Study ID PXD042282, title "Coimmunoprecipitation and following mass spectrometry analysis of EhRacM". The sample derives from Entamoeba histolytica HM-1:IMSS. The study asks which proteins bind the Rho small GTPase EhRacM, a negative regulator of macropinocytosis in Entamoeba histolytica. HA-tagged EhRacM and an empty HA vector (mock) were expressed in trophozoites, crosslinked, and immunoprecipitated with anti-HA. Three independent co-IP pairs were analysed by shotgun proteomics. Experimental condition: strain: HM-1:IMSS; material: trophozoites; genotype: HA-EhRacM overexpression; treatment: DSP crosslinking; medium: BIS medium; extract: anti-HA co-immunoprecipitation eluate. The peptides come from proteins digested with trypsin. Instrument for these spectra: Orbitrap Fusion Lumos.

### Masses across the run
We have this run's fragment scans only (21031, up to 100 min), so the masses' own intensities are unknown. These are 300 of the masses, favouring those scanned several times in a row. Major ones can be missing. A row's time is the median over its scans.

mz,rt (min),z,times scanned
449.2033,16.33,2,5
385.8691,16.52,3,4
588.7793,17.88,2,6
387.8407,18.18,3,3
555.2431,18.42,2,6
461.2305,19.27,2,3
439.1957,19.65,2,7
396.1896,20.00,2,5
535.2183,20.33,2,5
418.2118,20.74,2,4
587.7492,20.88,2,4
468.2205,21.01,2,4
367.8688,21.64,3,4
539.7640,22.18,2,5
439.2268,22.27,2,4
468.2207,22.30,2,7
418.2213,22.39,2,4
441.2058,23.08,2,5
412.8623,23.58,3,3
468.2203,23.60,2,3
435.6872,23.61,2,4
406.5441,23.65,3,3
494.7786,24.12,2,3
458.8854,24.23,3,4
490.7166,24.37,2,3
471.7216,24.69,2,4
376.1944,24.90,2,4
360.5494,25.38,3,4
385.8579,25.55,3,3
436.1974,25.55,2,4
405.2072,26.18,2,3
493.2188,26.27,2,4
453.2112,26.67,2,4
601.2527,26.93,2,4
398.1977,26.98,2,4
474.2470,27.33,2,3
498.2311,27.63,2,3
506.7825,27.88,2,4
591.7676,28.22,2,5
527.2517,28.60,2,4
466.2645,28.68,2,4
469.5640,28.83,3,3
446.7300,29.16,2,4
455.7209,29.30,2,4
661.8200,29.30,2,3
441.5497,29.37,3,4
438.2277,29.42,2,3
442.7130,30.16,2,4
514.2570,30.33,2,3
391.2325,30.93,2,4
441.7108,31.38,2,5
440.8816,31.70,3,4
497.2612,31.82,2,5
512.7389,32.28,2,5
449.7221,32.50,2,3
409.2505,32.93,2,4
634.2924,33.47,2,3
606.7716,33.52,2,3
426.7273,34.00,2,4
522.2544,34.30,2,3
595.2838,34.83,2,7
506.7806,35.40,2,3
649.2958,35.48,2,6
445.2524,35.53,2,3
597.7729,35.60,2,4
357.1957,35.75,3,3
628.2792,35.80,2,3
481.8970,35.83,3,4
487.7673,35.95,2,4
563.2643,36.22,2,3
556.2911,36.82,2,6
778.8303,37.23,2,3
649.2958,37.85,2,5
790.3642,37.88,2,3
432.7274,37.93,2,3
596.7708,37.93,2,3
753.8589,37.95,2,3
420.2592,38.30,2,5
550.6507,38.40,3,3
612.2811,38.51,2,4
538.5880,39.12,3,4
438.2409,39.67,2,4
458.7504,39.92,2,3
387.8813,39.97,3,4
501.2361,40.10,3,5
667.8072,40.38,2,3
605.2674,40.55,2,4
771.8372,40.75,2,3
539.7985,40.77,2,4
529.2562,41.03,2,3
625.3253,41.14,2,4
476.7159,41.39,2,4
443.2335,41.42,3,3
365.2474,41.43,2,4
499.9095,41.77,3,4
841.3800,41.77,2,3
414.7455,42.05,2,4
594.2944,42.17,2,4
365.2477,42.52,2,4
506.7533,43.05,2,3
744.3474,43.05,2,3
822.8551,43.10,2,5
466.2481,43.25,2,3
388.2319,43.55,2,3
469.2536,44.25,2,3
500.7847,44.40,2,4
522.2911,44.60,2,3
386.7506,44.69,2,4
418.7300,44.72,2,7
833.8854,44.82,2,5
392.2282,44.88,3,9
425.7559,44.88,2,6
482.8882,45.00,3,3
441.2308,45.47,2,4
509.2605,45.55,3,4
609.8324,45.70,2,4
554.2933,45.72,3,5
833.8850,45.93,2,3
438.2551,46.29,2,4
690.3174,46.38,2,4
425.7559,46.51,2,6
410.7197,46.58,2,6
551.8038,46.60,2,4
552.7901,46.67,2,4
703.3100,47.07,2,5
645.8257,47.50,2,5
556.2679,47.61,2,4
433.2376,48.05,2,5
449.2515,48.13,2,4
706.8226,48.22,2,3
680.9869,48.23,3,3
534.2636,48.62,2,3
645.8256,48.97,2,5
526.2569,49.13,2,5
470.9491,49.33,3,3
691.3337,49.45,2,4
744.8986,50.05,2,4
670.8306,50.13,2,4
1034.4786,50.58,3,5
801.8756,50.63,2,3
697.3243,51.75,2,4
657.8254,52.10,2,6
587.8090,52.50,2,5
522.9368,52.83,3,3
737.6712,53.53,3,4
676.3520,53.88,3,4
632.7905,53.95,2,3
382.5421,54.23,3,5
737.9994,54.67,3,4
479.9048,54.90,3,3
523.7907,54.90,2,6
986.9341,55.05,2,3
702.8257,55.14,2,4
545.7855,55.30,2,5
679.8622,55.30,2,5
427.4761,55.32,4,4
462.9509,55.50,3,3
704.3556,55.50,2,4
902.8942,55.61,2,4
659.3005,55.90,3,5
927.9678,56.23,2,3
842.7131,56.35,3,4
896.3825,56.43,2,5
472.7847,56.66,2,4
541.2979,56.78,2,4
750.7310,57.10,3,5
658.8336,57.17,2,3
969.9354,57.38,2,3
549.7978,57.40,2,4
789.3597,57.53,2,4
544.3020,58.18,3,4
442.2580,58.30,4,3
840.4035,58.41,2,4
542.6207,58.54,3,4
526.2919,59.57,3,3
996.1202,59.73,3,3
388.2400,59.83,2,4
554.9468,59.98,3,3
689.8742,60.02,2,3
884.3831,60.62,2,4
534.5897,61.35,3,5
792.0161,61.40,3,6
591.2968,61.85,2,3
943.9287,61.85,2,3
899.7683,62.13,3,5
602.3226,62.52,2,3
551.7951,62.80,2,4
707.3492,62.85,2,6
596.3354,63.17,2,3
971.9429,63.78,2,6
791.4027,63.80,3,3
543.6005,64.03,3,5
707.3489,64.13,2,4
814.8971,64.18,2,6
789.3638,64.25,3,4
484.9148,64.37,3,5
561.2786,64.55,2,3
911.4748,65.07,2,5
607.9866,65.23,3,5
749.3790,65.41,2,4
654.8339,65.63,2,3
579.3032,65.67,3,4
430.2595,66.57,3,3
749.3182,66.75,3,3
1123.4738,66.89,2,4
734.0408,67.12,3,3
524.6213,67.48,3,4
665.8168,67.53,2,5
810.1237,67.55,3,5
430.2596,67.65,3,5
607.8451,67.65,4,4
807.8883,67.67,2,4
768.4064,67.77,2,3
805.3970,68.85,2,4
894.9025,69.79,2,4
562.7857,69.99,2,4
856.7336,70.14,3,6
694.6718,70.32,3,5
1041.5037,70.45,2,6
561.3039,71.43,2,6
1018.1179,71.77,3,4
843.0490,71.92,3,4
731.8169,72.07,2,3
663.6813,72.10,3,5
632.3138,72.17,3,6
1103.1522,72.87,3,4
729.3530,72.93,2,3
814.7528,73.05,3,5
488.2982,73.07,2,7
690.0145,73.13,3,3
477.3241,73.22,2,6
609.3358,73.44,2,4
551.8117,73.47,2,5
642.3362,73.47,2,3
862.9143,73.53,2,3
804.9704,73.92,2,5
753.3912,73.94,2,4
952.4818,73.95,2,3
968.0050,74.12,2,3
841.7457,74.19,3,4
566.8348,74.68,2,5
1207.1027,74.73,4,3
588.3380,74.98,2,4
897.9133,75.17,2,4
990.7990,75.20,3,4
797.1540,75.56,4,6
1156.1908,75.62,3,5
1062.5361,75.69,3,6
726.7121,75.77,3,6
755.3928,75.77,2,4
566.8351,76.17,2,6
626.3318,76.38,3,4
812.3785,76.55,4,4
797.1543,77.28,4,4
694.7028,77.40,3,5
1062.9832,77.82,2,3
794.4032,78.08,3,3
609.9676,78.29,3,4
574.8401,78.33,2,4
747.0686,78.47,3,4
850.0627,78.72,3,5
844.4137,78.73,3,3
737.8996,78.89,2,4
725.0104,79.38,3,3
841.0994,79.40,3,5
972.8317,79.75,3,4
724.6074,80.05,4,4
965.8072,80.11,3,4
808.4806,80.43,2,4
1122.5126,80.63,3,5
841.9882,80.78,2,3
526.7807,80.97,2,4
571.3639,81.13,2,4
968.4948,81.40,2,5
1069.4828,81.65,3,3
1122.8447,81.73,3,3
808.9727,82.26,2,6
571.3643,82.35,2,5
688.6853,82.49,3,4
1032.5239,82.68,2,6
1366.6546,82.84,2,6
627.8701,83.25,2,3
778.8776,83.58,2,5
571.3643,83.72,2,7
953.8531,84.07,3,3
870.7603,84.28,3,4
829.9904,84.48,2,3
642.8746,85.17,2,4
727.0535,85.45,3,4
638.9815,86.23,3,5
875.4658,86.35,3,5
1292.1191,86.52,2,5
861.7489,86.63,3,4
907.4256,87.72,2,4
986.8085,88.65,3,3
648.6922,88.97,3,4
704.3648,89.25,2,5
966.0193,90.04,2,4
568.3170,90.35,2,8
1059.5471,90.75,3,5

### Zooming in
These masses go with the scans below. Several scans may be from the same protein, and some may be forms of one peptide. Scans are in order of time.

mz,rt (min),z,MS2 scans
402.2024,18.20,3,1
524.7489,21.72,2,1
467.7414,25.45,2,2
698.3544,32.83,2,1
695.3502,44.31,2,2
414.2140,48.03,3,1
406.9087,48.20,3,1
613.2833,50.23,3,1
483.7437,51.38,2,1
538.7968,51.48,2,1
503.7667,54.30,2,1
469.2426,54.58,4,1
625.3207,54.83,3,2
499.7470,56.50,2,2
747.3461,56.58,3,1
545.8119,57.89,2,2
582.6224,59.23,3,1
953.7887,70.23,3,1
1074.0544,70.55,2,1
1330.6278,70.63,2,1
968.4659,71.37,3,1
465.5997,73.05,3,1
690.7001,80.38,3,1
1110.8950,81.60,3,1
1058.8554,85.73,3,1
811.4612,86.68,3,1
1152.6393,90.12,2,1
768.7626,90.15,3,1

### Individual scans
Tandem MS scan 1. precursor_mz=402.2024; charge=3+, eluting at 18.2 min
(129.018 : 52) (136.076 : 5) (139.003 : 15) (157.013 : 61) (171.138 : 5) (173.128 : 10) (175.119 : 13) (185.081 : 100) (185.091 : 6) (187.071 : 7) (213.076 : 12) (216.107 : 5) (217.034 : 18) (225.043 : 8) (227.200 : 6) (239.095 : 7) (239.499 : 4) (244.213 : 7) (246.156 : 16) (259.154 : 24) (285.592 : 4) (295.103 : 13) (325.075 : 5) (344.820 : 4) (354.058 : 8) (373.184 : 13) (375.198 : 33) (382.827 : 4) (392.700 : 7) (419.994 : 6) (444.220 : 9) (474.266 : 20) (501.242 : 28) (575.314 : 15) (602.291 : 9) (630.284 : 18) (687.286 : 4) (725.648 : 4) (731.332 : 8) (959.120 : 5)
What each peak is: 175.119 y1, 246.156 y2, 373.184 b3, 375.198 y3, 444.220 b4, 474.266 y4, 501.242 b5, 575.314 y5, 602.291 a6, 630.284 b6, 731.332 b7
Best hit: RSEAGETVEAR
How sure: confident
Close rivals: none

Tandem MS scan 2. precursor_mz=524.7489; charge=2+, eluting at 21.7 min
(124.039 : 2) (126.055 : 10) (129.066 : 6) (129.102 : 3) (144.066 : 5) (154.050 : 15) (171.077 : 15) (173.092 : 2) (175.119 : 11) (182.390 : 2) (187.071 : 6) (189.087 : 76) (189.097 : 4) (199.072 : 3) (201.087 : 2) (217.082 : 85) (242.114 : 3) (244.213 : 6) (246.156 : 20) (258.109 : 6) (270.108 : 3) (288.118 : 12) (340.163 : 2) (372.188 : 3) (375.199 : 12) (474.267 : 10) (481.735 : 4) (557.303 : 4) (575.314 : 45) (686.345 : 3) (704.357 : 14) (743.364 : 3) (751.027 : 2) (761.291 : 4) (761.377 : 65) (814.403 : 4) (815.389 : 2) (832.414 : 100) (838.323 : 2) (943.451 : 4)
Compared with scan 1, the neutral mass is about 156.10 Da lighter. The peaks in common include scan 1's y1, y2, y3, y4 and y5. Moved by the same mass: scan 1's b3 to 217.082 (b2 here), b4 to 288.118 (b3 here).
What each peak is: 129.066 int. AG, 173.092 int. EA-CO, 175.119 y1, 187.071 int. GE, 189.087 a2, 199.072 b2-H2O, 201.087 int. EA, 217.082 b2, 246.156 y2, 258.109 int. EAG, 270.108 b3-H2O, 288.118 b3, 372.188 y7-H2O++, 375.199 y3, 474.267 y4, 557.303 y5-H2O, 575.314 y5, 686.345 y6-H2O, 704.357 y6, 743.364 y7-H2O, 761.377 y7, 814.403 y8-H2O, 815.389 y8-NH3, 832.414 y8, 943.451 y9-H2O
Best hit: SEAGETVEAR
How sure: confident
Close rivals: none

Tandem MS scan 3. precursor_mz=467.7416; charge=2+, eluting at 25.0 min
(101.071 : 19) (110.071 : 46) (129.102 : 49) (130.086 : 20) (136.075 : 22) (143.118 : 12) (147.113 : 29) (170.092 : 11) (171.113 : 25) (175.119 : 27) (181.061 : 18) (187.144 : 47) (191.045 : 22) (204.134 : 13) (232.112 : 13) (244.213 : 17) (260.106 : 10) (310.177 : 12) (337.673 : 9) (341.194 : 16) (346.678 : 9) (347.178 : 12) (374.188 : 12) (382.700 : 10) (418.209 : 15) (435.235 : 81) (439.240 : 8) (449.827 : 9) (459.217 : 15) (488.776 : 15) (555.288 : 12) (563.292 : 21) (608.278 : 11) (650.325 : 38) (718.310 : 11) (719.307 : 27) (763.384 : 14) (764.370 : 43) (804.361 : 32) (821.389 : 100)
What each peak is: 101.071 imm Q, 136.075 imm Y, 143.118 a2, 171.113 b2, 175.119 y1, 418.209 y3-NH3, 435.235 y3, 563.292 y4, 650.325 y5, 764.370 y6, 804.361 y7-NH3, 821.389 y7
Best hit: LGNSQPYR
How sure: confident
Close rivals: none

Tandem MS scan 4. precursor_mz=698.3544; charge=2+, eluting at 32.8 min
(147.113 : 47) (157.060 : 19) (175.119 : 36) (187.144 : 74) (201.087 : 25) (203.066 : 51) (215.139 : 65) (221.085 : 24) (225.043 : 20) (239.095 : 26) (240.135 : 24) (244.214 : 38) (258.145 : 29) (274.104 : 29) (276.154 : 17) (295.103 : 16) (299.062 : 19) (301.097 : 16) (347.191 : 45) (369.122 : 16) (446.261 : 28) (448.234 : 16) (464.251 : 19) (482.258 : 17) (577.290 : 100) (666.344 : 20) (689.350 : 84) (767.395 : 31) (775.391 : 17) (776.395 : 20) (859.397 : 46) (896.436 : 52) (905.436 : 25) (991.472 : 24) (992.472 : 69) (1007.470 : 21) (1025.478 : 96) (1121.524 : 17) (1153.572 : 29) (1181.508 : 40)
What each peak is: 147.113 y1, 201.087 int. AE, 215.139 a2, 258.145 y2-H2O, 276.154 y2, 347.191 y3, 446.261 y4, 482.258 b4-H2O, 577.290 y10++, 666.344 y6, 689.350 precursor-H2O++, 767.395 y7, 896.436 y8, 1007.470 y9-H2O, 1025.478 y9, 1153.572 y10
Best hit: ELKEETGYVAEK
How sure: confident
Close rivals: none

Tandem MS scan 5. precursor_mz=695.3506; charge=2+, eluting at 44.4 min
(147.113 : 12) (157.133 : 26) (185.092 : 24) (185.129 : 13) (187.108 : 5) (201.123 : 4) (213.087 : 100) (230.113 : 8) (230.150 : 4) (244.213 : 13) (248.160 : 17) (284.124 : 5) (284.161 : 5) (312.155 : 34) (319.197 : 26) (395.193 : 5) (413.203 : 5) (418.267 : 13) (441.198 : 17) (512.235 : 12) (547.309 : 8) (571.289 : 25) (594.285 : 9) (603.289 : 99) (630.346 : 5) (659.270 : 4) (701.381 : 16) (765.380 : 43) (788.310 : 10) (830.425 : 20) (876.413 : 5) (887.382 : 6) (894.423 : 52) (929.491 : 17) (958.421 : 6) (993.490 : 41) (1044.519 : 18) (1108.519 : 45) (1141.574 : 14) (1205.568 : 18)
What each peak is: 147.113 y1, 157.133 a2, 185.092 int. PD-CO, 185.129 b2, 213.087 int. PD, 230.150 y2-H2O, 248.160 y2, 284.124 int. APD, 312.155 int. PDV, 319.197 y3, 418.267 y4, 441.198 int. PDVE, 512.235 int. PDVEA, 547.309 y5, 571.289 y11-CH4SO++, 594.285 y11-H2O++, 603.289 y11++, 630.346 y6-CH4SO, 659.270 int. PDVEAM[Oxidation], 701.381 y7-CH4SO, 765.380 y7, 830.425 y8-CH4SO, 876.413 y8-H2O, 894.423 y8, 929.491 y9-CH4SO, 993.490 y9, 1044.519 y10-CH4SO, 1108.519 y10, 1141.574 y11-CH4SO, 1205.568 y11
Best hit: LAPDVEAM[Oxidation]EVATK
How sure: confident
Close rivals: none

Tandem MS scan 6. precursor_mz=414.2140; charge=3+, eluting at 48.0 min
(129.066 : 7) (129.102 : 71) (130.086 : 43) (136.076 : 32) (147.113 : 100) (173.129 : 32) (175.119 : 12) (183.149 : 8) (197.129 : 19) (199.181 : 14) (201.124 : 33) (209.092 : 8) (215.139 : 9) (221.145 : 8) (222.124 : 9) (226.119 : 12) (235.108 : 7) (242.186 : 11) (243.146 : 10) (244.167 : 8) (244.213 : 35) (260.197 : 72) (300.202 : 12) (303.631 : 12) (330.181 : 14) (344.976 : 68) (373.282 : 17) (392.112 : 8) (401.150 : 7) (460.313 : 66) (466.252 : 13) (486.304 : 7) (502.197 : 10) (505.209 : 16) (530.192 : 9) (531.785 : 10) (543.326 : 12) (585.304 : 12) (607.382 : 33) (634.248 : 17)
What each peak is: 129.102 y1-H2O, 130.086 y1-NH3, 147.113 y1, 173.129 int. SI-CO, 201.124 int. SI, 226.119 b2-NH3, 235.108 int. FS, 242.186 y2-H2O, 243.146 b2, 260.197 y2, 373.282 y3, 392.112 int. M[Oxidation]DE, 460.313 y4, 505.209 b4, 607.382 y5, 634.248 b5
Best hit: NKM[Oxidation]DEFSIIK
How sure: confident
Close rivals: none

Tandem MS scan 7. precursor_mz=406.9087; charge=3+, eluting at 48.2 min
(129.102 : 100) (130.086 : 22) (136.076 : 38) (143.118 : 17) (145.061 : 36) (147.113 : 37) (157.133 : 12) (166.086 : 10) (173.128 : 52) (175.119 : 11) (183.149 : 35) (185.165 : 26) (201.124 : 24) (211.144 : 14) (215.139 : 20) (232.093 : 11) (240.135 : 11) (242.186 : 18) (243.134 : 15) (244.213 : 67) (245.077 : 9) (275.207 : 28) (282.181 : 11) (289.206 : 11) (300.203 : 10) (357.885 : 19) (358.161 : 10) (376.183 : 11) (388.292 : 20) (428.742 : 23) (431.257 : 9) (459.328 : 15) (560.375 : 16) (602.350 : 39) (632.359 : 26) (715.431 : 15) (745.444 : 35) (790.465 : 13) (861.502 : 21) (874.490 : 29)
What each peak is: 129.102 y1-H2O, 130.086 y1-NH3, 147.113 y1, 275.207 y2, 357.885 y10+++, 388.292 y3, 431.257 y8++, 459.328 y4, 560.375 y5, 790.465 y7, 861.502 y8
Best hit: FPLATETALKK
How sure: confident
Close rivals: none
Probable co-eluting peptide: SGSLELDELKK [z=3] - 145.061 b2, 232.093 b3, 632.359 y5, 745.444 y6, 874.490 y7

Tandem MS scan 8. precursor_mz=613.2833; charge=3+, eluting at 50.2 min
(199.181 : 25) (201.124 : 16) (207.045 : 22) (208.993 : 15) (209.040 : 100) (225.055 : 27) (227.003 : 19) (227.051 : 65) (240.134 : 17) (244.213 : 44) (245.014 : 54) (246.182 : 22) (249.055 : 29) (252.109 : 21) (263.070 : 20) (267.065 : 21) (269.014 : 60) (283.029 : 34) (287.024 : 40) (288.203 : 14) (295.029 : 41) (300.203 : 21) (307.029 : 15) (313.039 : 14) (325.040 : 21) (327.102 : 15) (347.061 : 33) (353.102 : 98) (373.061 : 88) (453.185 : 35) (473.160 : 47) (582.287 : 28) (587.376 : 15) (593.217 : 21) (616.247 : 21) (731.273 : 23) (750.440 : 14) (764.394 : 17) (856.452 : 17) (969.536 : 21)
What each peak is: 246.182 y2, 252.109 b2, 453.185 b4, 587.376 y5, 616.247 b5, 731.273 b6, 750.440 y6
Best hit: HNSNYDNENYDLIVK
How sure: fairly confident
Close rivals: none

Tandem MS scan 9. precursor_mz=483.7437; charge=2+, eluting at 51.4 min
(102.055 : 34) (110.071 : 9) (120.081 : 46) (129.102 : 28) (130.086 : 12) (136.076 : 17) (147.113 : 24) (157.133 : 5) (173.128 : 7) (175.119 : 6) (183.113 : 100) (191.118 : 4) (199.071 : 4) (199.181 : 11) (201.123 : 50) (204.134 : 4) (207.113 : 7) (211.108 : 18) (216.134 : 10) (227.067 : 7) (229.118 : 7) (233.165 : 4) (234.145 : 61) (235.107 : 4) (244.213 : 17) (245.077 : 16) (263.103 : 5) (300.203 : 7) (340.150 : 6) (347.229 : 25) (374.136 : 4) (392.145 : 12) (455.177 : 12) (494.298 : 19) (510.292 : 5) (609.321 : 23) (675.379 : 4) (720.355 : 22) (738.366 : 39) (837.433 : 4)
What each peak is: 102.055 a1, 120.081 imm F, 129.102 y1-H2O, 130.086 y1-NH3, 147.113 y1, 201.123 a2, 211.108 b2-H2O, 216.134 y2-H2O, 227.067 int. ED-H2O, 229.118 b2, 234.145 y2, 235.107 int. DF-CO, 245.077 int. ED, 263.103 int. DF, 340.150 b3-H2O, 347.229 y3, 374.136 int. EDF-H2O, 392.145 int. EDF, 455.177 b4-H2O, 494.298 y4, 609.321 y5, 720.355 y6-H2O, 738.366 y6, 837.433 y7
Best hit: EVEDFLSK
How sure: confident
Close rivals: none

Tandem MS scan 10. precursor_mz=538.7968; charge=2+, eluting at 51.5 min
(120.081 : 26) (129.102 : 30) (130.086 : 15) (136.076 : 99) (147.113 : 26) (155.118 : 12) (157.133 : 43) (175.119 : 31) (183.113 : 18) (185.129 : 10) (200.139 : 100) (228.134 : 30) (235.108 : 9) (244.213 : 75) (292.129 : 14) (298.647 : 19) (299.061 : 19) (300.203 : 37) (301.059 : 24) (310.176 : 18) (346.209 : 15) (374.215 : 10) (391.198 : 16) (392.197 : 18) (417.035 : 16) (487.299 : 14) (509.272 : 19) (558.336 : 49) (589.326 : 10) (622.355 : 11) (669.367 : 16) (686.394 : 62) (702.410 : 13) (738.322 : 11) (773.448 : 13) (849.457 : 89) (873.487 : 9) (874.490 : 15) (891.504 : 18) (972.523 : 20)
What each peak is: 136.076 imm Y, 157.133 int. AI-CO, 175.119 y1, 185.129 int. AI, 200.139 a2, 228.134 b2, 292.129 int. YQ, 374.215 y3, 391.198 b3, 487.299 y4, 558.336 y5, 669.367 y6-NH3, 686.394 y6, 849.457 y7
Best hit: NLYQAIQAR
How sure: confident
Close rivals: none

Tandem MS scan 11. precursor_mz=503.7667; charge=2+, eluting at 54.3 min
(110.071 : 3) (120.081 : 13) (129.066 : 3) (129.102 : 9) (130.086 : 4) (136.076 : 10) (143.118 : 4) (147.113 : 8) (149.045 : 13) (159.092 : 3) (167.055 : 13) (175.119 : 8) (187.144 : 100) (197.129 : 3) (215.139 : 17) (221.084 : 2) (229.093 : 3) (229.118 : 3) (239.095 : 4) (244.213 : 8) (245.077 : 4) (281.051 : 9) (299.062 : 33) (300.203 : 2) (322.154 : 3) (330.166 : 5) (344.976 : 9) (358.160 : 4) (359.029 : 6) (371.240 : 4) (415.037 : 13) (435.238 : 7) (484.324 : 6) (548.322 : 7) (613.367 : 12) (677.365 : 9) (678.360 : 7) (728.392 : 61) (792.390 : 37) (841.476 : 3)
What each peak is: 175.119 y1, 187.144 a2, 197.129 b2-H2O, 215.139 b2, 229.118 int. LD, 245.077 int. DE, 322.154 y2, 330.166 b3, 358.160 int. LDE, 371.240 y3-CH4SO, 435.238 y3, 484.324 y4-CH4SO, 548.322 y4, 613.367 y5-CH4SO, 677.365 y5, 728.392 y6-CH4SO, 792.390 y6, 841.476 y7-CH4SO
Best hit: TLDELIM[Oxidation]R
How sure: confident
Close rivals: none

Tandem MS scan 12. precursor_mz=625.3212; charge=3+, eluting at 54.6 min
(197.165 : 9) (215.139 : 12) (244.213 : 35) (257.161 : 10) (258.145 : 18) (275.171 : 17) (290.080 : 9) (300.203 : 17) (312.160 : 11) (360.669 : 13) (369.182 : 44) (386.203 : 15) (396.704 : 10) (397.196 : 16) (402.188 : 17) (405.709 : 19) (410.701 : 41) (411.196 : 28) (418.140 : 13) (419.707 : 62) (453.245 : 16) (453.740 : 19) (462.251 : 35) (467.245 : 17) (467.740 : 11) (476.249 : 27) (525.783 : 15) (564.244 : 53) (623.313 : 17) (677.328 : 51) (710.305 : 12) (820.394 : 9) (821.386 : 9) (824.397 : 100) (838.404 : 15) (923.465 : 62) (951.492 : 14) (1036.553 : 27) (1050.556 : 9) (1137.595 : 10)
What each peak is: 215.139 int. TL, 257.161 y2-H2O, 258.145 y2-NH3, 275.171 y2, 290.080 int. C[Carbamidomethyl]E, 312.160 b5++, 360.669 b6-NH3++, 369.182 b6++, 386.203 y3-H2O, 410.701 b7-H2O++, 411.196 b7-NH3++, 418.140 int. C[Carbamidomethyl]EQ, 419.707 b7++, 467.245 b8-H2O++, 476.249 b8++, 525.783 b9++, 564.244 y4, 623.313 b5, 677.328 y5, 820.394 b7-H2O, 821.386 b7-NH3, 824.397 y6, 838.404 b7, 923.465 y7, 951.492 b8, 1036.553 y8, 1050.556 b9, 1137.595 y9
Best hit: KIEDHNTLVFLC[Carbamidomethyl]EQK
How sure: confident
Close rivals: none

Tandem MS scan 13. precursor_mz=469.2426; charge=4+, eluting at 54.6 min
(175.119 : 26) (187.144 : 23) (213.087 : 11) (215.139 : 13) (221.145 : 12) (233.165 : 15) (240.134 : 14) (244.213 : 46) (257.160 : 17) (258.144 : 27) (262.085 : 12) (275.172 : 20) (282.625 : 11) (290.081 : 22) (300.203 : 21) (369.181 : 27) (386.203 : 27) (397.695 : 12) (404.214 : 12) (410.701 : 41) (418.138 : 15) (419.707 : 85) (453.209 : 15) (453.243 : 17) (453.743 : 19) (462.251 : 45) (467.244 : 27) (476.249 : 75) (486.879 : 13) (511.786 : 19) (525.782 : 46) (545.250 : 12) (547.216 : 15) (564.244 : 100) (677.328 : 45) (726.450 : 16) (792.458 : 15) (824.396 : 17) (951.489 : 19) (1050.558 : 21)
Same neutral mass as scan 12, at another charge and at about the same time. Shared peaks include scan 12's b8, b8++, b9, b9++, y2, y4, y5 and y6.
What each peak is: 187.144 int. TL-CO, 215.139 int. TL, 257.160 y2-H2O, 258.144 y2-NH3, 262.085 int. C[Carbamidomethyl]E-CO, 275.172 y2, 282.625 y4++, 290.081 int. C[Carbamidomethyl]E, 369.181 b6++, 386.203 y3-H2O, 404.214 y3, 410.701 b7-H2O++, 418.138 int. C[Carbamidomethyl]EQ, 419.707 b7++, 467.244 b8-H2O++, 476.249 b8++, 525.782 b9++, 547.216 y4-NH3, 564.244 y4, 677.328 y5, 824.396 y6, 951.489 b8, 1050.558 b9
Best hit: KIEDHNTLVFLC[Carbamidomethyl]EQK
How sure: confident
Close rivals: none

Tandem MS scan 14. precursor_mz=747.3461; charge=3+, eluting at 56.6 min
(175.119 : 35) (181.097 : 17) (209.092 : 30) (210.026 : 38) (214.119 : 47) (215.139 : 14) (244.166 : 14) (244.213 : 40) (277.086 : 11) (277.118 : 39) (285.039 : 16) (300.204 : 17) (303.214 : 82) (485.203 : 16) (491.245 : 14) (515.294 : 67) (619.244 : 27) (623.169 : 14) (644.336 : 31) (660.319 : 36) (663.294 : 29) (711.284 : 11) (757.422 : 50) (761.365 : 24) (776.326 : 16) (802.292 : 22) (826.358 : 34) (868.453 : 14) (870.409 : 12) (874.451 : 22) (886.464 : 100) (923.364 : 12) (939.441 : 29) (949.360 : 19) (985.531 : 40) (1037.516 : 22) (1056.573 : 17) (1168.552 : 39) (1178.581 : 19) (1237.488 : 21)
What each peak is: 175.119 y1, 209.092 b2-NH3, 277.086 int. EM[Oxidation], 277.118 int. FE, 303.214 y2, 485.203 b4-NH3, 515.294 y4, 644.336 y5, 757.422 y6, 776.326 b6-H2O, 868.453 y7-H2O, 886.464 y7, 923.364 b7-H2O, 985.531 y8, 1056.573 y9, 1237.488 b10-H2O
Best hit: QPFEYEM[Oxidation]ENAVELEPDKR
How sure: fairly confident
Close rivals: none

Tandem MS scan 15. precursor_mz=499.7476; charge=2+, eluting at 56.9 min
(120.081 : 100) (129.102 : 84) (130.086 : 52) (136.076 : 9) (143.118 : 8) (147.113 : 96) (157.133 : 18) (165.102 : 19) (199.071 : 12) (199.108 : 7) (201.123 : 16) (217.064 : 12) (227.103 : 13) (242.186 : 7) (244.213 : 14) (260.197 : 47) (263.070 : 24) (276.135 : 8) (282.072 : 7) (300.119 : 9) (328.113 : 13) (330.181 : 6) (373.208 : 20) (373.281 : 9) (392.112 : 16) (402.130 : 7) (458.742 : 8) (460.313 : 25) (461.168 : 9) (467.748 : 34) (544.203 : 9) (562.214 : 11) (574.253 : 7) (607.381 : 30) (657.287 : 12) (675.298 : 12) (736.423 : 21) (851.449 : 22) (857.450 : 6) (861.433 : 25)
Relative to scan 6, the neutral mass is about 242.14 Da lighter. Shared peaks include scan 6's y1, y2, y3, y4 and y5. Moved by the same mass: that scan's b4 to 263.070 (b2 here), b5 to 392.112 (b3 here).
What each peak is: 120.081 imm F, 129.102 y1-H2O, 130.086 y1-NH3, 147.113 y1, 199.071 b2-CH4SO, 201.123 int. SI, 242.186 y2-H2O, 260.197 y2, 263.070 b2, 328.113 b3-CH4SO, 373.281 y3, 392.112 b3, 460.313 y4, 467.748 precursor-CH4SO++, 562.214 b5-CH4SO, 607.381 y5, 675.298 b6-CH4SO, 736.423 y6, 851.449 y7
Best hit: M[Oxidation]DEFSIIK
How sure: confident
Close rivals: none

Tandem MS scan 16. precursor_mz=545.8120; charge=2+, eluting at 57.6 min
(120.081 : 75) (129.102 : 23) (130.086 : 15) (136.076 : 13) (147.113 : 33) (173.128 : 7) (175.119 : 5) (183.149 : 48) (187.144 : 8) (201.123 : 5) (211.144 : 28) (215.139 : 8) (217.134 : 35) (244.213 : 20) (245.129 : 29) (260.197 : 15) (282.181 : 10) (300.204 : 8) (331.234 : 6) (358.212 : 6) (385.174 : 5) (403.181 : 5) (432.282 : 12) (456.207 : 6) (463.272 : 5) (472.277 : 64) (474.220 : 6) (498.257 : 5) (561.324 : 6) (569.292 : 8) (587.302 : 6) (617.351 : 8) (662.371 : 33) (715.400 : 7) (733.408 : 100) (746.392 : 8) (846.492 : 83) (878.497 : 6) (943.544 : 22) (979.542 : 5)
Compared with scan 7, this peptide measures about 128.09 Da lighter. The peaks in common include that scan's y1. Shifted by that mass: that scan's y3 to 260.197 (y2 here), y4 to 331.234 (y3 here), y5 to 432.282 (y4 here), y7 to 662.371 (y6 here), y8 to 733.408 (y7 here).
What each peak is: 120.081 imm F, 129.102 y1-H2O, 130.086 y1-NH3, 147.113 y1, 183.149 int. PL-CO, 211.144 int. PL, 217.134 a2, 245.129 b2, 260.197 y2, 282.181 int. PLA, 331.234 y3, 358.212 b3, 403.181 int. ATET, 432.282 y4, 463.272 y9-H2O++, 472.277 y9++, 561.324 y5, 662.371 y6, 715.400 y7-H2O, 733.408 y7, 846.492 y8, 943.544 y9
Best hit: FPLATETALK
How sure: confident
Close rivals: none

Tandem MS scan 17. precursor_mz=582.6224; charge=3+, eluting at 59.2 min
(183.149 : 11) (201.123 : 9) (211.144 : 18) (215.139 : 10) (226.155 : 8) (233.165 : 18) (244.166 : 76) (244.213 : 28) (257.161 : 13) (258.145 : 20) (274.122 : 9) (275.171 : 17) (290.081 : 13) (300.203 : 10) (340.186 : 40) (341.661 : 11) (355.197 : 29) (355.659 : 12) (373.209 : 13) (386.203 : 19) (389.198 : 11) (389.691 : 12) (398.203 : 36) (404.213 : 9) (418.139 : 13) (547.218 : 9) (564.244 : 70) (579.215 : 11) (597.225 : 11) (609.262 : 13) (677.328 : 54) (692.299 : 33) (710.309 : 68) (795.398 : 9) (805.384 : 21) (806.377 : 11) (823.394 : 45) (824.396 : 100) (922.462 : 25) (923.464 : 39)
Against scan 13, this peptide measures about 128.10 Da lighter. Shared peaks include scan 13's y2, y3, y4, y5 and y6. Moved by the same mass, divided by the ion's charge: that scan's b7++ to 355.659 (b6++ here), b8 to 823.394 (b7 here), b9 to 922.462 (b8 here).
What each peak is: 215.139 a2, 257.161 y2-H2O, 258.145 y2-NH3, 274.122 int. LC[Carbamidomethyl], 275.171 y2, 290.081 int. C[Carbamidomethyl]E, 355.659 b6++, 386.203 y3-H2O, 404.213 y3, 418.139 int. C[Carbamidomethyl]EQ, 547.218 y4-NH3, 564.244 y4, 609.262 b5, 677.328 y5, 692.299 b6-H2O, 710.309 b6, 795.398 a7, 805.384 b7-H2O, 823.394 b7, 824.396 y6, 922.462 b8, 923.464 y7
Best hit: IEDHNTLVFLC[Carbamidomethyl]EQK
How sure: confident
Close rivals: none

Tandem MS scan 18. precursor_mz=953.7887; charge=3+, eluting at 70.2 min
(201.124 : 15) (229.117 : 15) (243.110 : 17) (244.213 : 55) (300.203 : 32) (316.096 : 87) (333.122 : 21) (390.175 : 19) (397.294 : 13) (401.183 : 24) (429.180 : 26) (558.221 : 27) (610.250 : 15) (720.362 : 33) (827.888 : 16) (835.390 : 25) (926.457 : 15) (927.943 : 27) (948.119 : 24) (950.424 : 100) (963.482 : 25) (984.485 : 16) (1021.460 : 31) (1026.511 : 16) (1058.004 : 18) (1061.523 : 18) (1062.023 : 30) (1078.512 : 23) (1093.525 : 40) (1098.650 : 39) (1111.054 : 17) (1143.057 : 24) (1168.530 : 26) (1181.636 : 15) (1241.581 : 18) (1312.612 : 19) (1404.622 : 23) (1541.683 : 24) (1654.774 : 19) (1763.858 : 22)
What each peak is: 201.124 int. LS, 229.117 int. EV, 316.096 b3-NH3, 333.122 b3, 429.180 b4-NH3, 558.221 b5-NH3, 720.362 y7, 827.888 y15++, 835.390 y8, 927.943 y17++, 948.119 precursor-NH3+++, 963.482 y9, 984.485 y18++, 1058.004 y19++, 1061.523 y20-CH4SO++, 1062.023 y20-CH4SO++ isotope, 1078.512 y10, 1093.525 y20++, 1111.054 y21-CH4SO++, 1143.057 y21++, 1241.581 y11, 1312.612 y12, 1541.683 y14, 1654.774 y15
Best hit: QGM[Oxidation]LEVAM[Oxidation]LSLLNDAYDKDGSSNTVR
How sure: confident
Close rivals: none

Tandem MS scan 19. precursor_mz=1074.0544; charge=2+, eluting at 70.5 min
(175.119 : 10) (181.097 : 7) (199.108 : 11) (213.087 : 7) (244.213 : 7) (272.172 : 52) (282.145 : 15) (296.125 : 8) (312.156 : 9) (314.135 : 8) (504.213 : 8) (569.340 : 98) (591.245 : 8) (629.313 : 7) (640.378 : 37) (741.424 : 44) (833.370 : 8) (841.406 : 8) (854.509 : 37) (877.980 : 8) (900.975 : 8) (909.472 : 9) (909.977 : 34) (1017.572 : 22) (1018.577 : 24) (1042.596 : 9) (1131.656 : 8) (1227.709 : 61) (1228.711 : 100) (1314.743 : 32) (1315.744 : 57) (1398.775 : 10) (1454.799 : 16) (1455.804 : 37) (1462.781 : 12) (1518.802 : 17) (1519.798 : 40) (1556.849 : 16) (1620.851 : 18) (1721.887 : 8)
What each peak is: 175.119 y1, 181.097 int. PT-H2O, 199.108 int. PT, 213.087 int. DP, 272.172 y2, 296.125 int. TDP-H2O, 312.156 b3-H2O, 314.135 int. TDP, 504.213 int. PTTGM[Oxidation], 569.340 y5, 591.245 int. PTTGM[Oxidation]S, 629.313 b6, 640.378 y6, 741.424 y7, 833.370 b8, 854.509 y8, 909.472 y17++, 1017.572 y9, 1018.577 y9 isotope, 1227.709 y11, 1314.743 y12, 1454.799 y14-CH4SO, 1518.802 y14
Best hit: LTDPTTGM[Oxidation]SPLYLTAPSIPR
How sure: confident
Close rivals: none

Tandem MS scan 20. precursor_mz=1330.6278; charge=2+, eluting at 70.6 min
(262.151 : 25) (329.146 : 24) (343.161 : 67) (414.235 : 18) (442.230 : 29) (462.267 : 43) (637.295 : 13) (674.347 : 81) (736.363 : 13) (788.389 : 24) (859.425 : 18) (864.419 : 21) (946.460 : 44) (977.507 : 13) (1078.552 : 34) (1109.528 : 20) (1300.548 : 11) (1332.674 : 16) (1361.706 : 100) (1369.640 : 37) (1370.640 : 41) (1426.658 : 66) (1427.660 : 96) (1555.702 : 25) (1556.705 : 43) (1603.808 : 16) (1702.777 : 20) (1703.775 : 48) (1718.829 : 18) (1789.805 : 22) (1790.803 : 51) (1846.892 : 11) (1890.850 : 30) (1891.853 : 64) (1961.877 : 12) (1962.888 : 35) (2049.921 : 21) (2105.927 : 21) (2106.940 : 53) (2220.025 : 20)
What each peak is: 262.151 y2, 329.146 int. NDV, 343.161 b3, 414.235 a4, 442.230 b4, 462.267 y4, 674.347 y6, 788.389 y7, 859.425 y8, 946.460 y9, 1109.528 y10, 1369.640 y12, 1370.640 y12 isotope, 1426.658 y13, 1427.660 y13 isotope, 1555.702 y14, 1556.705 y14 isotope, 1702.777 y15, 1789.805 y16, 1890.850 y17, 1891.853 y17 isotope, 1961.877 y18, 2105.927 y20, 2106.940 y20 isotope
Best hit: LNDVLGSATSFEGPYYSANPDTVSR
How sure: confident
Close rivals: none

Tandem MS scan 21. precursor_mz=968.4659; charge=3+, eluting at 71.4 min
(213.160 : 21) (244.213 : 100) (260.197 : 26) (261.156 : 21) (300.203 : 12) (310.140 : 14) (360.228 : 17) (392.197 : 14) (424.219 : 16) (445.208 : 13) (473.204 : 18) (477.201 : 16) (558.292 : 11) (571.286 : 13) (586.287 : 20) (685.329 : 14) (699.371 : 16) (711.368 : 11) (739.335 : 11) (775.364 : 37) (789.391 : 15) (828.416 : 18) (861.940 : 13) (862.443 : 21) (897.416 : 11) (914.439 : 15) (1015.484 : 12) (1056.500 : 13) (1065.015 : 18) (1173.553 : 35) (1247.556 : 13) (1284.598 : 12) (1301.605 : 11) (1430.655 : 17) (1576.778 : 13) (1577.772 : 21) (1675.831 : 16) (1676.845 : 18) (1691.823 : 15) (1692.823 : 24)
What each peak is: 261.156 y2, 310.140 int. PPD, 424.219 y3, 473.204 int. PPDY, 477.201 b4, 571.286 y4, 586.287 int. PPDYI, 685.329 y5, 699.371 int. PPDYIL, 711.368 b7-CH4SO, 775.364 b7, 897.416 y7-NH3, 914.439 y7, 1015.484 y8, 1056.500 y18-NH3++, 1065.015 y18++, 1173.553 y10, 1247.556 b11, 1284.598 y11-NH3, 1301.605 y11, 1430.655 y12
Best hit: ITDM[Oxidation]LGQPPDYILEQGTTTQNFYNK
How sure: confident
Close rivals: none

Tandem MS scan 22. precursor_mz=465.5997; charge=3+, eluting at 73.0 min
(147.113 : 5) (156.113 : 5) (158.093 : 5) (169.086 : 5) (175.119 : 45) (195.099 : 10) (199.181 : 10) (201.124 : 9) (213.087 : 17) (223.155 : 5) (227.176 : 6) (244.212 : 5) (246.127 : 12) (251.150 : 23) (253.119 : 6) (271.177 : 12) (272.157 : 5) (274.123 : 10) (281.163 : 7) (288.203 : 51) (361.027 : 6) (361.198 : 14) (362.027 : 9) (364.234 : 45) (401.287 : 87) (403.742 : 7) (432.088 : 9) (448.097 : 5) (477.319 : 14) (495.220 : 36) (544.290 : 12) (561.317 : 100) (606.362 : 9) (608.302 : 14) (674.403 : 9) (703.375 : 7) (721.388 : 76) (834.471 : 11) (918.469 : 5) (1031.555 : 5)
What each peak is: 158.093 y1-NH3, 175.119 y1, 199.181 a2, 223.155 int. IH-CO, 227.176 b2, 246.127 int. LC[Carbamidomethyl]-CO, 251.150 int. IH, 271.177 y2-NH3, 274.123 int. LC[Carbamidomethyl], 281.163 y4++, 288.203 y2, 361.198 b6++, 364.234 b3, 401.287 y3, 477.319 b4, 495.220 int. HLED, 544.290 y4-NH3, 561.317 y4, 606.362 b5, 674.403 y5, 703.375 b6-H2O, 721.388 b6, 834.471 b7, 918.469 y7, 1031.555 y8
Best hit: LIHLEDLC[Carbamidomethyl]LLR
How sure: confident
Close rivals: none

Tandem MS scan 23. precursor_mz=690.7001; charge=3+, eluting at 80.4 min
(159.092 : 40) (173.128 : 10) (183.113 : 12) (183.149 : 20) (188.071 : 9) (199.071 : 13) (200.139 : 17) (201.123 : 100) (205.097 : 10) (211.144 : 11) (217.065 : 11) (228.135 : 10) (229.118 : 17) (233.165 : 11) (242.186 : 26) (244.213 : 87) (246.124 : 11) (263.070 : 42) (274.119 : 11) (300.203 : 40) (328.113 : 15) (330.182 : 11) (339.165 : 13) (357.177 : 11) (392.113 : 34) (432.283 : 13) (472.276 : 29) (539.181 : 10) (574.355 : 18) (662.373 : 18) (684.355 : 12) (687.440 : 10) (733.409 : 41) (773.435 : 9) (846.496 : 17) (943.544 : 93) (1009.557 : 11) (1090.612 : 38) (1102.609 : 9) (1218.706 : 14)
Relative to scan 15, the neutral mass is about 1071.60 Da heavier. Recurring here: that scan's b2 and b3. Shifted by that mass: scan 15's y1 to 1218.706 (y11 here).
What each peak is: 199.071 b2-CH4SO, 242.186 y2-H2O, 263.070 b2, 328.113 b3-CH4SO, 392.113 b3, 432.283 y4, 472.276 y9++, 539.181 b4, 662.373 y6, 733.409 y7, 846.496 y8, 943.544 y9, 1090.612 y10, 1218.706 y11
Best hit: M[Oxidation]DEFSIIKFPLATETALK
How sure: confident
Close rivals: none

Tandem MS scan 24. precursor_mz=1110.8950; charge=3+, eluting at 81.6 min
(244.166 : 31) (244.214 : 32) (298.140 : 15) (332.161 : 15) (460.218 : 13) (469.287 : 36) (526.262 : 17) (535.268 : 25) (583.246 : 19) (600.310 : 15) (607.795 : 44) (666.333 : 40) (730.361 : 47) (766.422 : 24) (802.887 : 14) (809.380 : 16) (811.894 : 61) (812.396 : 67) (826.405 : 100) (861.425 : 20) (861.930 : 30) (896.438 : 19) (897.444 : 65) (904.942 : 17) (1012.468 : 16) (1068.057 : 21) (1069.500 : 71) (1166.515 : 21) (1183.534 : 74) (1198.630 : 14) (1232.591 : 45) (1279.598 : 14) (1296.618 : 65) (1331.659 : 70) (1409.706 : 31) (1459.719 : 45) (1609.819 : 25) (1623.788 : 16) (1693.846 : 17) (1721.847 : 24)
What each peak is: 244.166 y2, 298.140 int. PAE, 469.287 b5, 526.262 b11-H2O++, 535.268 b11++, 583.246 int. PENQN, 600.310 y5, 607.795 b12-H2O++, 666.333 b13++, 730.361 b14++, 766.422 b8, 802.887 b15-H2O++, 809.380 y7-NH3, 811.894 b15++, 812.396 b15++ isotope, 826.405 y7, 861.425 b16++, 861.930 b16++ isotope, 896.438 b17-NH3++, 897.444 y8, 904.942 b17++, 1012.468 y9, 1069.500 y10, 1166.515 y11-NH3, 1183.534 y11, 1232.591 b12, 1279.598 y12-NH3, 1296.618 y12, 1331.659 b13, 1409.706 y13, 1459.719 b14, 1609.819 y15, 1693.846 a16, 1721.847 b16
Best hit: RVAAAPAESDTYVQYVSLLINGDAPENQNPK
How sure: confident
Close rivals: none

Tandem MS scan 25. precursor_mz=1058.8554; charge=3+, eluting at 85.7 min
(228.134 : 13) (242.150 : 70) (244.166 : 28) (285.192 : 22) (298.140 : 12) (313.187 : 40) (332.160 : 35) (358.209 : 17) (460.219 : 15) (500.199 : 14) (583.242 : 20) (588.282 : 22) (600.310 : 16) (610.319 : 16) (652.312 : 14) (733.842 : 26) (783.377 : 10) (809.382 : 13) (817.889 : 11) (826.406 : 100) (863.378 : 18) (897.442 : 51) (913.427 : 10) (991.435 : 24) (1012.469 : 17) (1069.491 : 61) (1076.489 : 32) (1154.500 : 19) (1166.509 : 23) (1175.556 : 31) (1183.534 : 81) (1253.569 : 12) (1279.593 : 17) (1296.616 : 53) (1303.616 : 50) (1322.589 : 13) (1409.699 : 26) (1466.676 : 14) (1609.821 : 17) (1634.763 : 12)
Compared with scan 24, the neutral mass is about 156.12 Da lighter. Recurring here: that scan's y7, y8, y9, y10, y11, y12, y13 and y15. Shifted by that mass: scan 24's b12 to 1076.489 (b11 here), b13 to 1175.556 (b12 here), b14 to 1303.616 (b13 here).
What each peak is: 228.134 int. VQ, 242.150 b3, 244.166 y2, 285.192 a4, 298.140 int. PAE, 313.187 b4, 358.209 y3, 500.199 int. PAESD, 600.310 y5, 610.319 b7, 809.382 y7-NH3, 826.406 y7, 897.442 y8, 913.427 b10, 1012.469 y9, 1069.491 y10, 1076.489 b11, 1166.509 y11-NH3, 1175.556 b12, 1183.534 y11, 1279.593 y12-NH3, 1296.616 y12, 1303.616 b13, 1409.699 y13, 1466.676 b14, 1609.821 y15, 1634.763 b16-H2O
Best hit: VAAAPAESDTYVQYVSLLINGDAPENQNPK
How sure: confident
Close rivals: none

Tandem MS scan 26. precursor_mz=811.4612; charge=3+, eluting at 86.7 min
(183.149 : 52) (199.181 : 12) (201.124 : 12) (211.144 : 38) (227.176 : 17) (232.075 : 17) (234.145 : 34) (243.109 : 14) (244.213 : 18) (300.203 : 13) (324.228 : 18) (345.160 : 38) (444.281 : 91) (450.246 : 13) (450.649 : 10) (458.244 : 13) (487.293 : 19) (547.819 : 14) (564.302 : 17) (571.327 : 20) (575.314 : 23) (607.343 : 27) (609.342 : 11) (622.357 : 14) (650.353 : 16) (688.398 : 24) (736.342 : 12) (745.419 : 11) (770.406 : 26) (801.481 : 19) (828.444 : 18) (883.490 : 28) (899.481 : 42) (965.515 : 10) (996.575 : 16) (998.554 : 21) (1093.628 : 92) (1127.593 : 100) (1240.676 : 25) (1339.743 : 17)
What each peak is: 183.149 int. PI-CO, 199.181 int. II-CO, 201.124 int. LS, 211.144 int. PI, 227.176 int. II, 234.145 y2, 324.228 int. PII, 444.281 y4, 450.246 b9++, 487.293 int. PIIY, 564.302 b11++, 607.343 y5, 650.353 int. PIIYY, 770.406 y6, 828.444 b8, 883.490 y7, 899.481 b9, 996.575 y8, 998.554 b10, 1093.628 y9, 1127.593 b11, 1240.676 b12, 1339.743 b13
Best hit: KLSGLDVDAVELVPIIYYPISK
How sure: confident
Close rivals: none

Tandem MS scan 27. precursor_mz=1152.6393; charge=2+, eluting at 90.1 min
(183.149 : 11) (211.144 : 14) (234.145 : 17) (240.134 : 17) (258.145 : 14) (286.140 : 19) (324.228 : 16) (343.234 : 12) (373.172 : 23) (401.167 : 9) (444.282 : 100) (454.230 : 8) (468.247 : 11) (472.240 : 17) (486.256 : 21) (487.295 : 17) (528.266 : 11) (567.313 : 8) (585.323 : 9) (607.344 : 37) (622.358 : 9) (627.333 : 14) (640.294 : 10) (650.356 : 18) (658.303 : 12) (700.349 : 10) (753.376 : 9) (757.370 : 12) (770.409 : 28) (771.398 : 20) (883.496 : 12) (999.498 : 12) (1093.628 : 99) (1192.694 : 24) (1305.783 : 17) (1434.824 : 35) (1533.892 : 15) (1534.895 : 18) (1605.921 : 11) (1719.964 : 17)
Compared with scan 26, the neutral mass is about 128.10 Da lighter. The peaks in common include scan 26's y2, y4, y5, y6, y7 and y9. Shifted by that mass: scan 26's b8 to 700.349 (b7 here), b11 to 999.498 (b10 here).
What each peak is: 183.149 int. PI-CO, 211.144 int. PI, 234.145 y2, 240.134 b3-H2O, 258.145 b3, 286.140 int. GLD, 324.228 int. PII, 373.172 int. SGLD, 401.167 int. DVDA, 444.282 y4, 468.247 b5-H2O, 486.256 b5, 487.295 int. PIIY, 567.313 b6-H2O, 585.323 b6, 607.344 y5, 650.356 int. PIIYY, 700.349 b7, 753.376 b8-H2O, 770.409 y6, 883.496 y7, 999.498 b10, 1093.628 y9, 1192.694 y10, 1305.783 y11, 1434.824 y12, 1533.892 y13, 1534.895 y13 isotope, 1719.964 y15
Best hit: LSGLDVDAVELVPIIYYPISK
How sure: confident
Close rivals: none

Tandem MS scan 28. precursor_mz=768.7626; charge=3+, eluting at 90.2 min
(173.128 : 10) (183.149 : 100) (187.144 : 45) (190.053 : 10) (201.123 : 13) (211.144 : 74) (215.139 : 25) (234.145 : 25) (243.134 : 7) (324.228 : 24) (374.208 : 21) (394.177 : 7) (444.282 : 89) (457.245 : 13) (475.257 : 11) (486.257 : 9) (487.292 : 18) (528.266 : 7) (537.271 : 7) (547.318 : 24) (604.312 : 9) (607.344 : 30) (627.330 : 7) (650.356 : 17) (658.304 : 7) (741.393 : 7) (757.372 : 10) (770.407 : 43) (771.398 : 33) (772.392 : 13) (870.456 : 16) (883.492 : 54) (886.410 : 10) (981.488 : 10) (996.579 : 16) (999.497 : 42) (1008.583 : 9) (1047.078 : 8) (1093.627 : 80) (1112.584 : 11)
The same neutral mass as scan 27, at another charge and at about the same time. Recurring here: that scan's b5, b10, y2, y4, y5, y6, y7 and y9.
What each peak is: 173.128 a2, 183.149 int. PI-CO, 201.123 b2, 211.144 int. PI, 215.139 int. EL-CO, 234.145 y2, 243.134 int. EL, 324.228 int. PII, 374.208 int. YPI, 444.282 y4, 486.257 b5, 487.292 int. PIIY, 537.271 int. IYYP, 547.318 y9++, 607.344 y5, 650.356 int. PIIYY, 770.407 y6, 870.456 b9, 883.492 y7, 981.488 b10-H2O, 996.579 y8, 999.497 b10, 1093.627 y9, 1112.584 b11
Best hit: LSGLDVDAVELVPIIYYPISK
How sure: confident
Close rivals: none

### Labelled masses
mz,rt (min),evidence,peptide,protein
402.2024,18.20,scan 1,RSEAGETVEAR,MuT/nudix family protein (C4M491)
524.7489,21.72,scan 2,SEAGETVEAR,MuT/nudix family protein (C4M491)
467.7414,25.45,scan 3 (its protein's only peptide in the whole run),LGNSQPYR,Uncharacterized protein (C4LT27) (rests on one peptide)
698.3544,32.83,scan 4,ELKEETGYVAEK,MuT/nudix family protein (C4M491)
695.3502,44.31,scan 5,LAPDVEAM[Oxidation]EVATK,"Ribosomal protein L23A, putative (C4LV64)"
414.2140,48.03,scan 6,NKM[Oxidation]DEFSIIK,"Ribosomal protein L23A, putative (C4LV64)"
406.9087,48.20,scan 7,FPLATETALKK,"Ribosomal protein L23A, putative (C4LV64)"
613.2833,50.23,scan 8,HNSNYDNENYDLIVK,"Protein kinase, putative (C4LYZ2)"
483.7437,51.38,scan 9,EVEDFLSK,MuT/nudix family protein (C4M491)
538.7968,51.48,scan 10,NLYQAIQAR,"Protein kinase, putative (C4LYZ2)"
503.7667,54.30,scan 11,TLDELIM[Oxidation]R,"Protein kinase, putative (C4LYZ2)"
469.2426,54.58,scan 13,KIEDHNTLVFLC[Carbamidomethyl]EQK,"Ribosomal protein L23A, putative (C4LV64)"
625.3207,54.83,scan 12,KIEDHNTLVFLC[Carbamidomethyl]EQK,"Ribosomal protein L23A, putative (C4LV64)"
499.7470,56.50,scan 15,M[Oxidation]DEFSIIK,"Ribosomal protein L23A, putative (C4LV64)"
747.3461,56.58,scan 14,QPFEYEM[Oxidation]ENAVELEPDKR,"Protein kinase, putative (C4LYZ2)"
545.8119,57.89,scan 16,FPLATETALK,"Ribosomal protein L23A, putative (C4LV64)"
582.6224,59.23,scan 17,IEDHNTLVFLC[Carbamidomethyl]EQK,"Ribosomal protein L23A, putative (C4LV64)"
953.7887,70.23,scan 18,QGM[Oxidation]LEVAM[Oxidation]LSLLNDAYDKDGSSNTVR,"Protein kinase, putative (C4LYZ2)"
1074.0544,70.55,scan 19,LTDPTTGM[Oxidation]SPLYLTAPSIPR,"Protein kinase, putative (C4LYZ2)"
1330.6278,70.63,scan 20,LNDVLGSATSFEGPYYSANPDTVSR,"Protein kinase, putative (C4LYZ2)"
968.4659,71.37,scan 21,ITDM[Oxidation]LGQPPDYILEQGTTTQNFYNK,"Protein kinase, putative (C4LYZ2)"
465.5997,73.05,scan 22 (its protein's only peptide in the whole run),LIHLEDLC[Carbamidomethyl]LLR,Uncharacterized protein (C4LZE3) (rests on one peptide)
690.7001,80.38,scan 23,M[Oxidation]DEFSIIKFPLATETALK,"Ribosomal protein L23A, putative (C4LV64)"
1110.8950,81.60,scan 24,RVAAAPAESDTYVQYVSLLINGDAPENQNPK,MuT/nudix family protein (C4M491)
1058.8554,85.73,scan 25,VAAAPAESDTYVQYVSLLINGDAPENQNPK,MuT/nudix family protein (C4M491)
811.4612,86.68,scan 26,KLSGLDVDAVELVPIIYYPISK,MuT/nudix family protein (C4M491)
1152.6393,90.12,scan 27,LSGLDVDAVELVPIIYYPISK,MuT/nudix family protein (C4M491)
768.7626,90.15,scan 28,LSGLDVDAVELVPIIYYPISK,MuT/nudix family protein (C4M491)

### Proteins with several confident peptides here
- Scans 1, 2, 4, 9, 24, 25, 26, 27 and 28: 8 peptides of MuT/nudix family protein (EHI_097930, C4M491). These scans cover residues 49-70, 110-121, 128-158 and 176-194 of its 209 residues.
- Scans 5, 6, 7, 12, 13, 15, 16, 17 and 23: 8 peptides of Ribosomal protein L23A, putative (EHI_182850, C4LV64). These scans cover residues 34-68 and 105-117 of its 121 residues.
- Scans 8, 10, 11, 14, 18, 19, 20 and 21: 8 peptides of Protein kinase, putative (EHI_118080, C4LYZ2). These scans cover residues 50-109, 150-175, 196-204, 322-346, 360-377 and 383-390 of its 675 residues.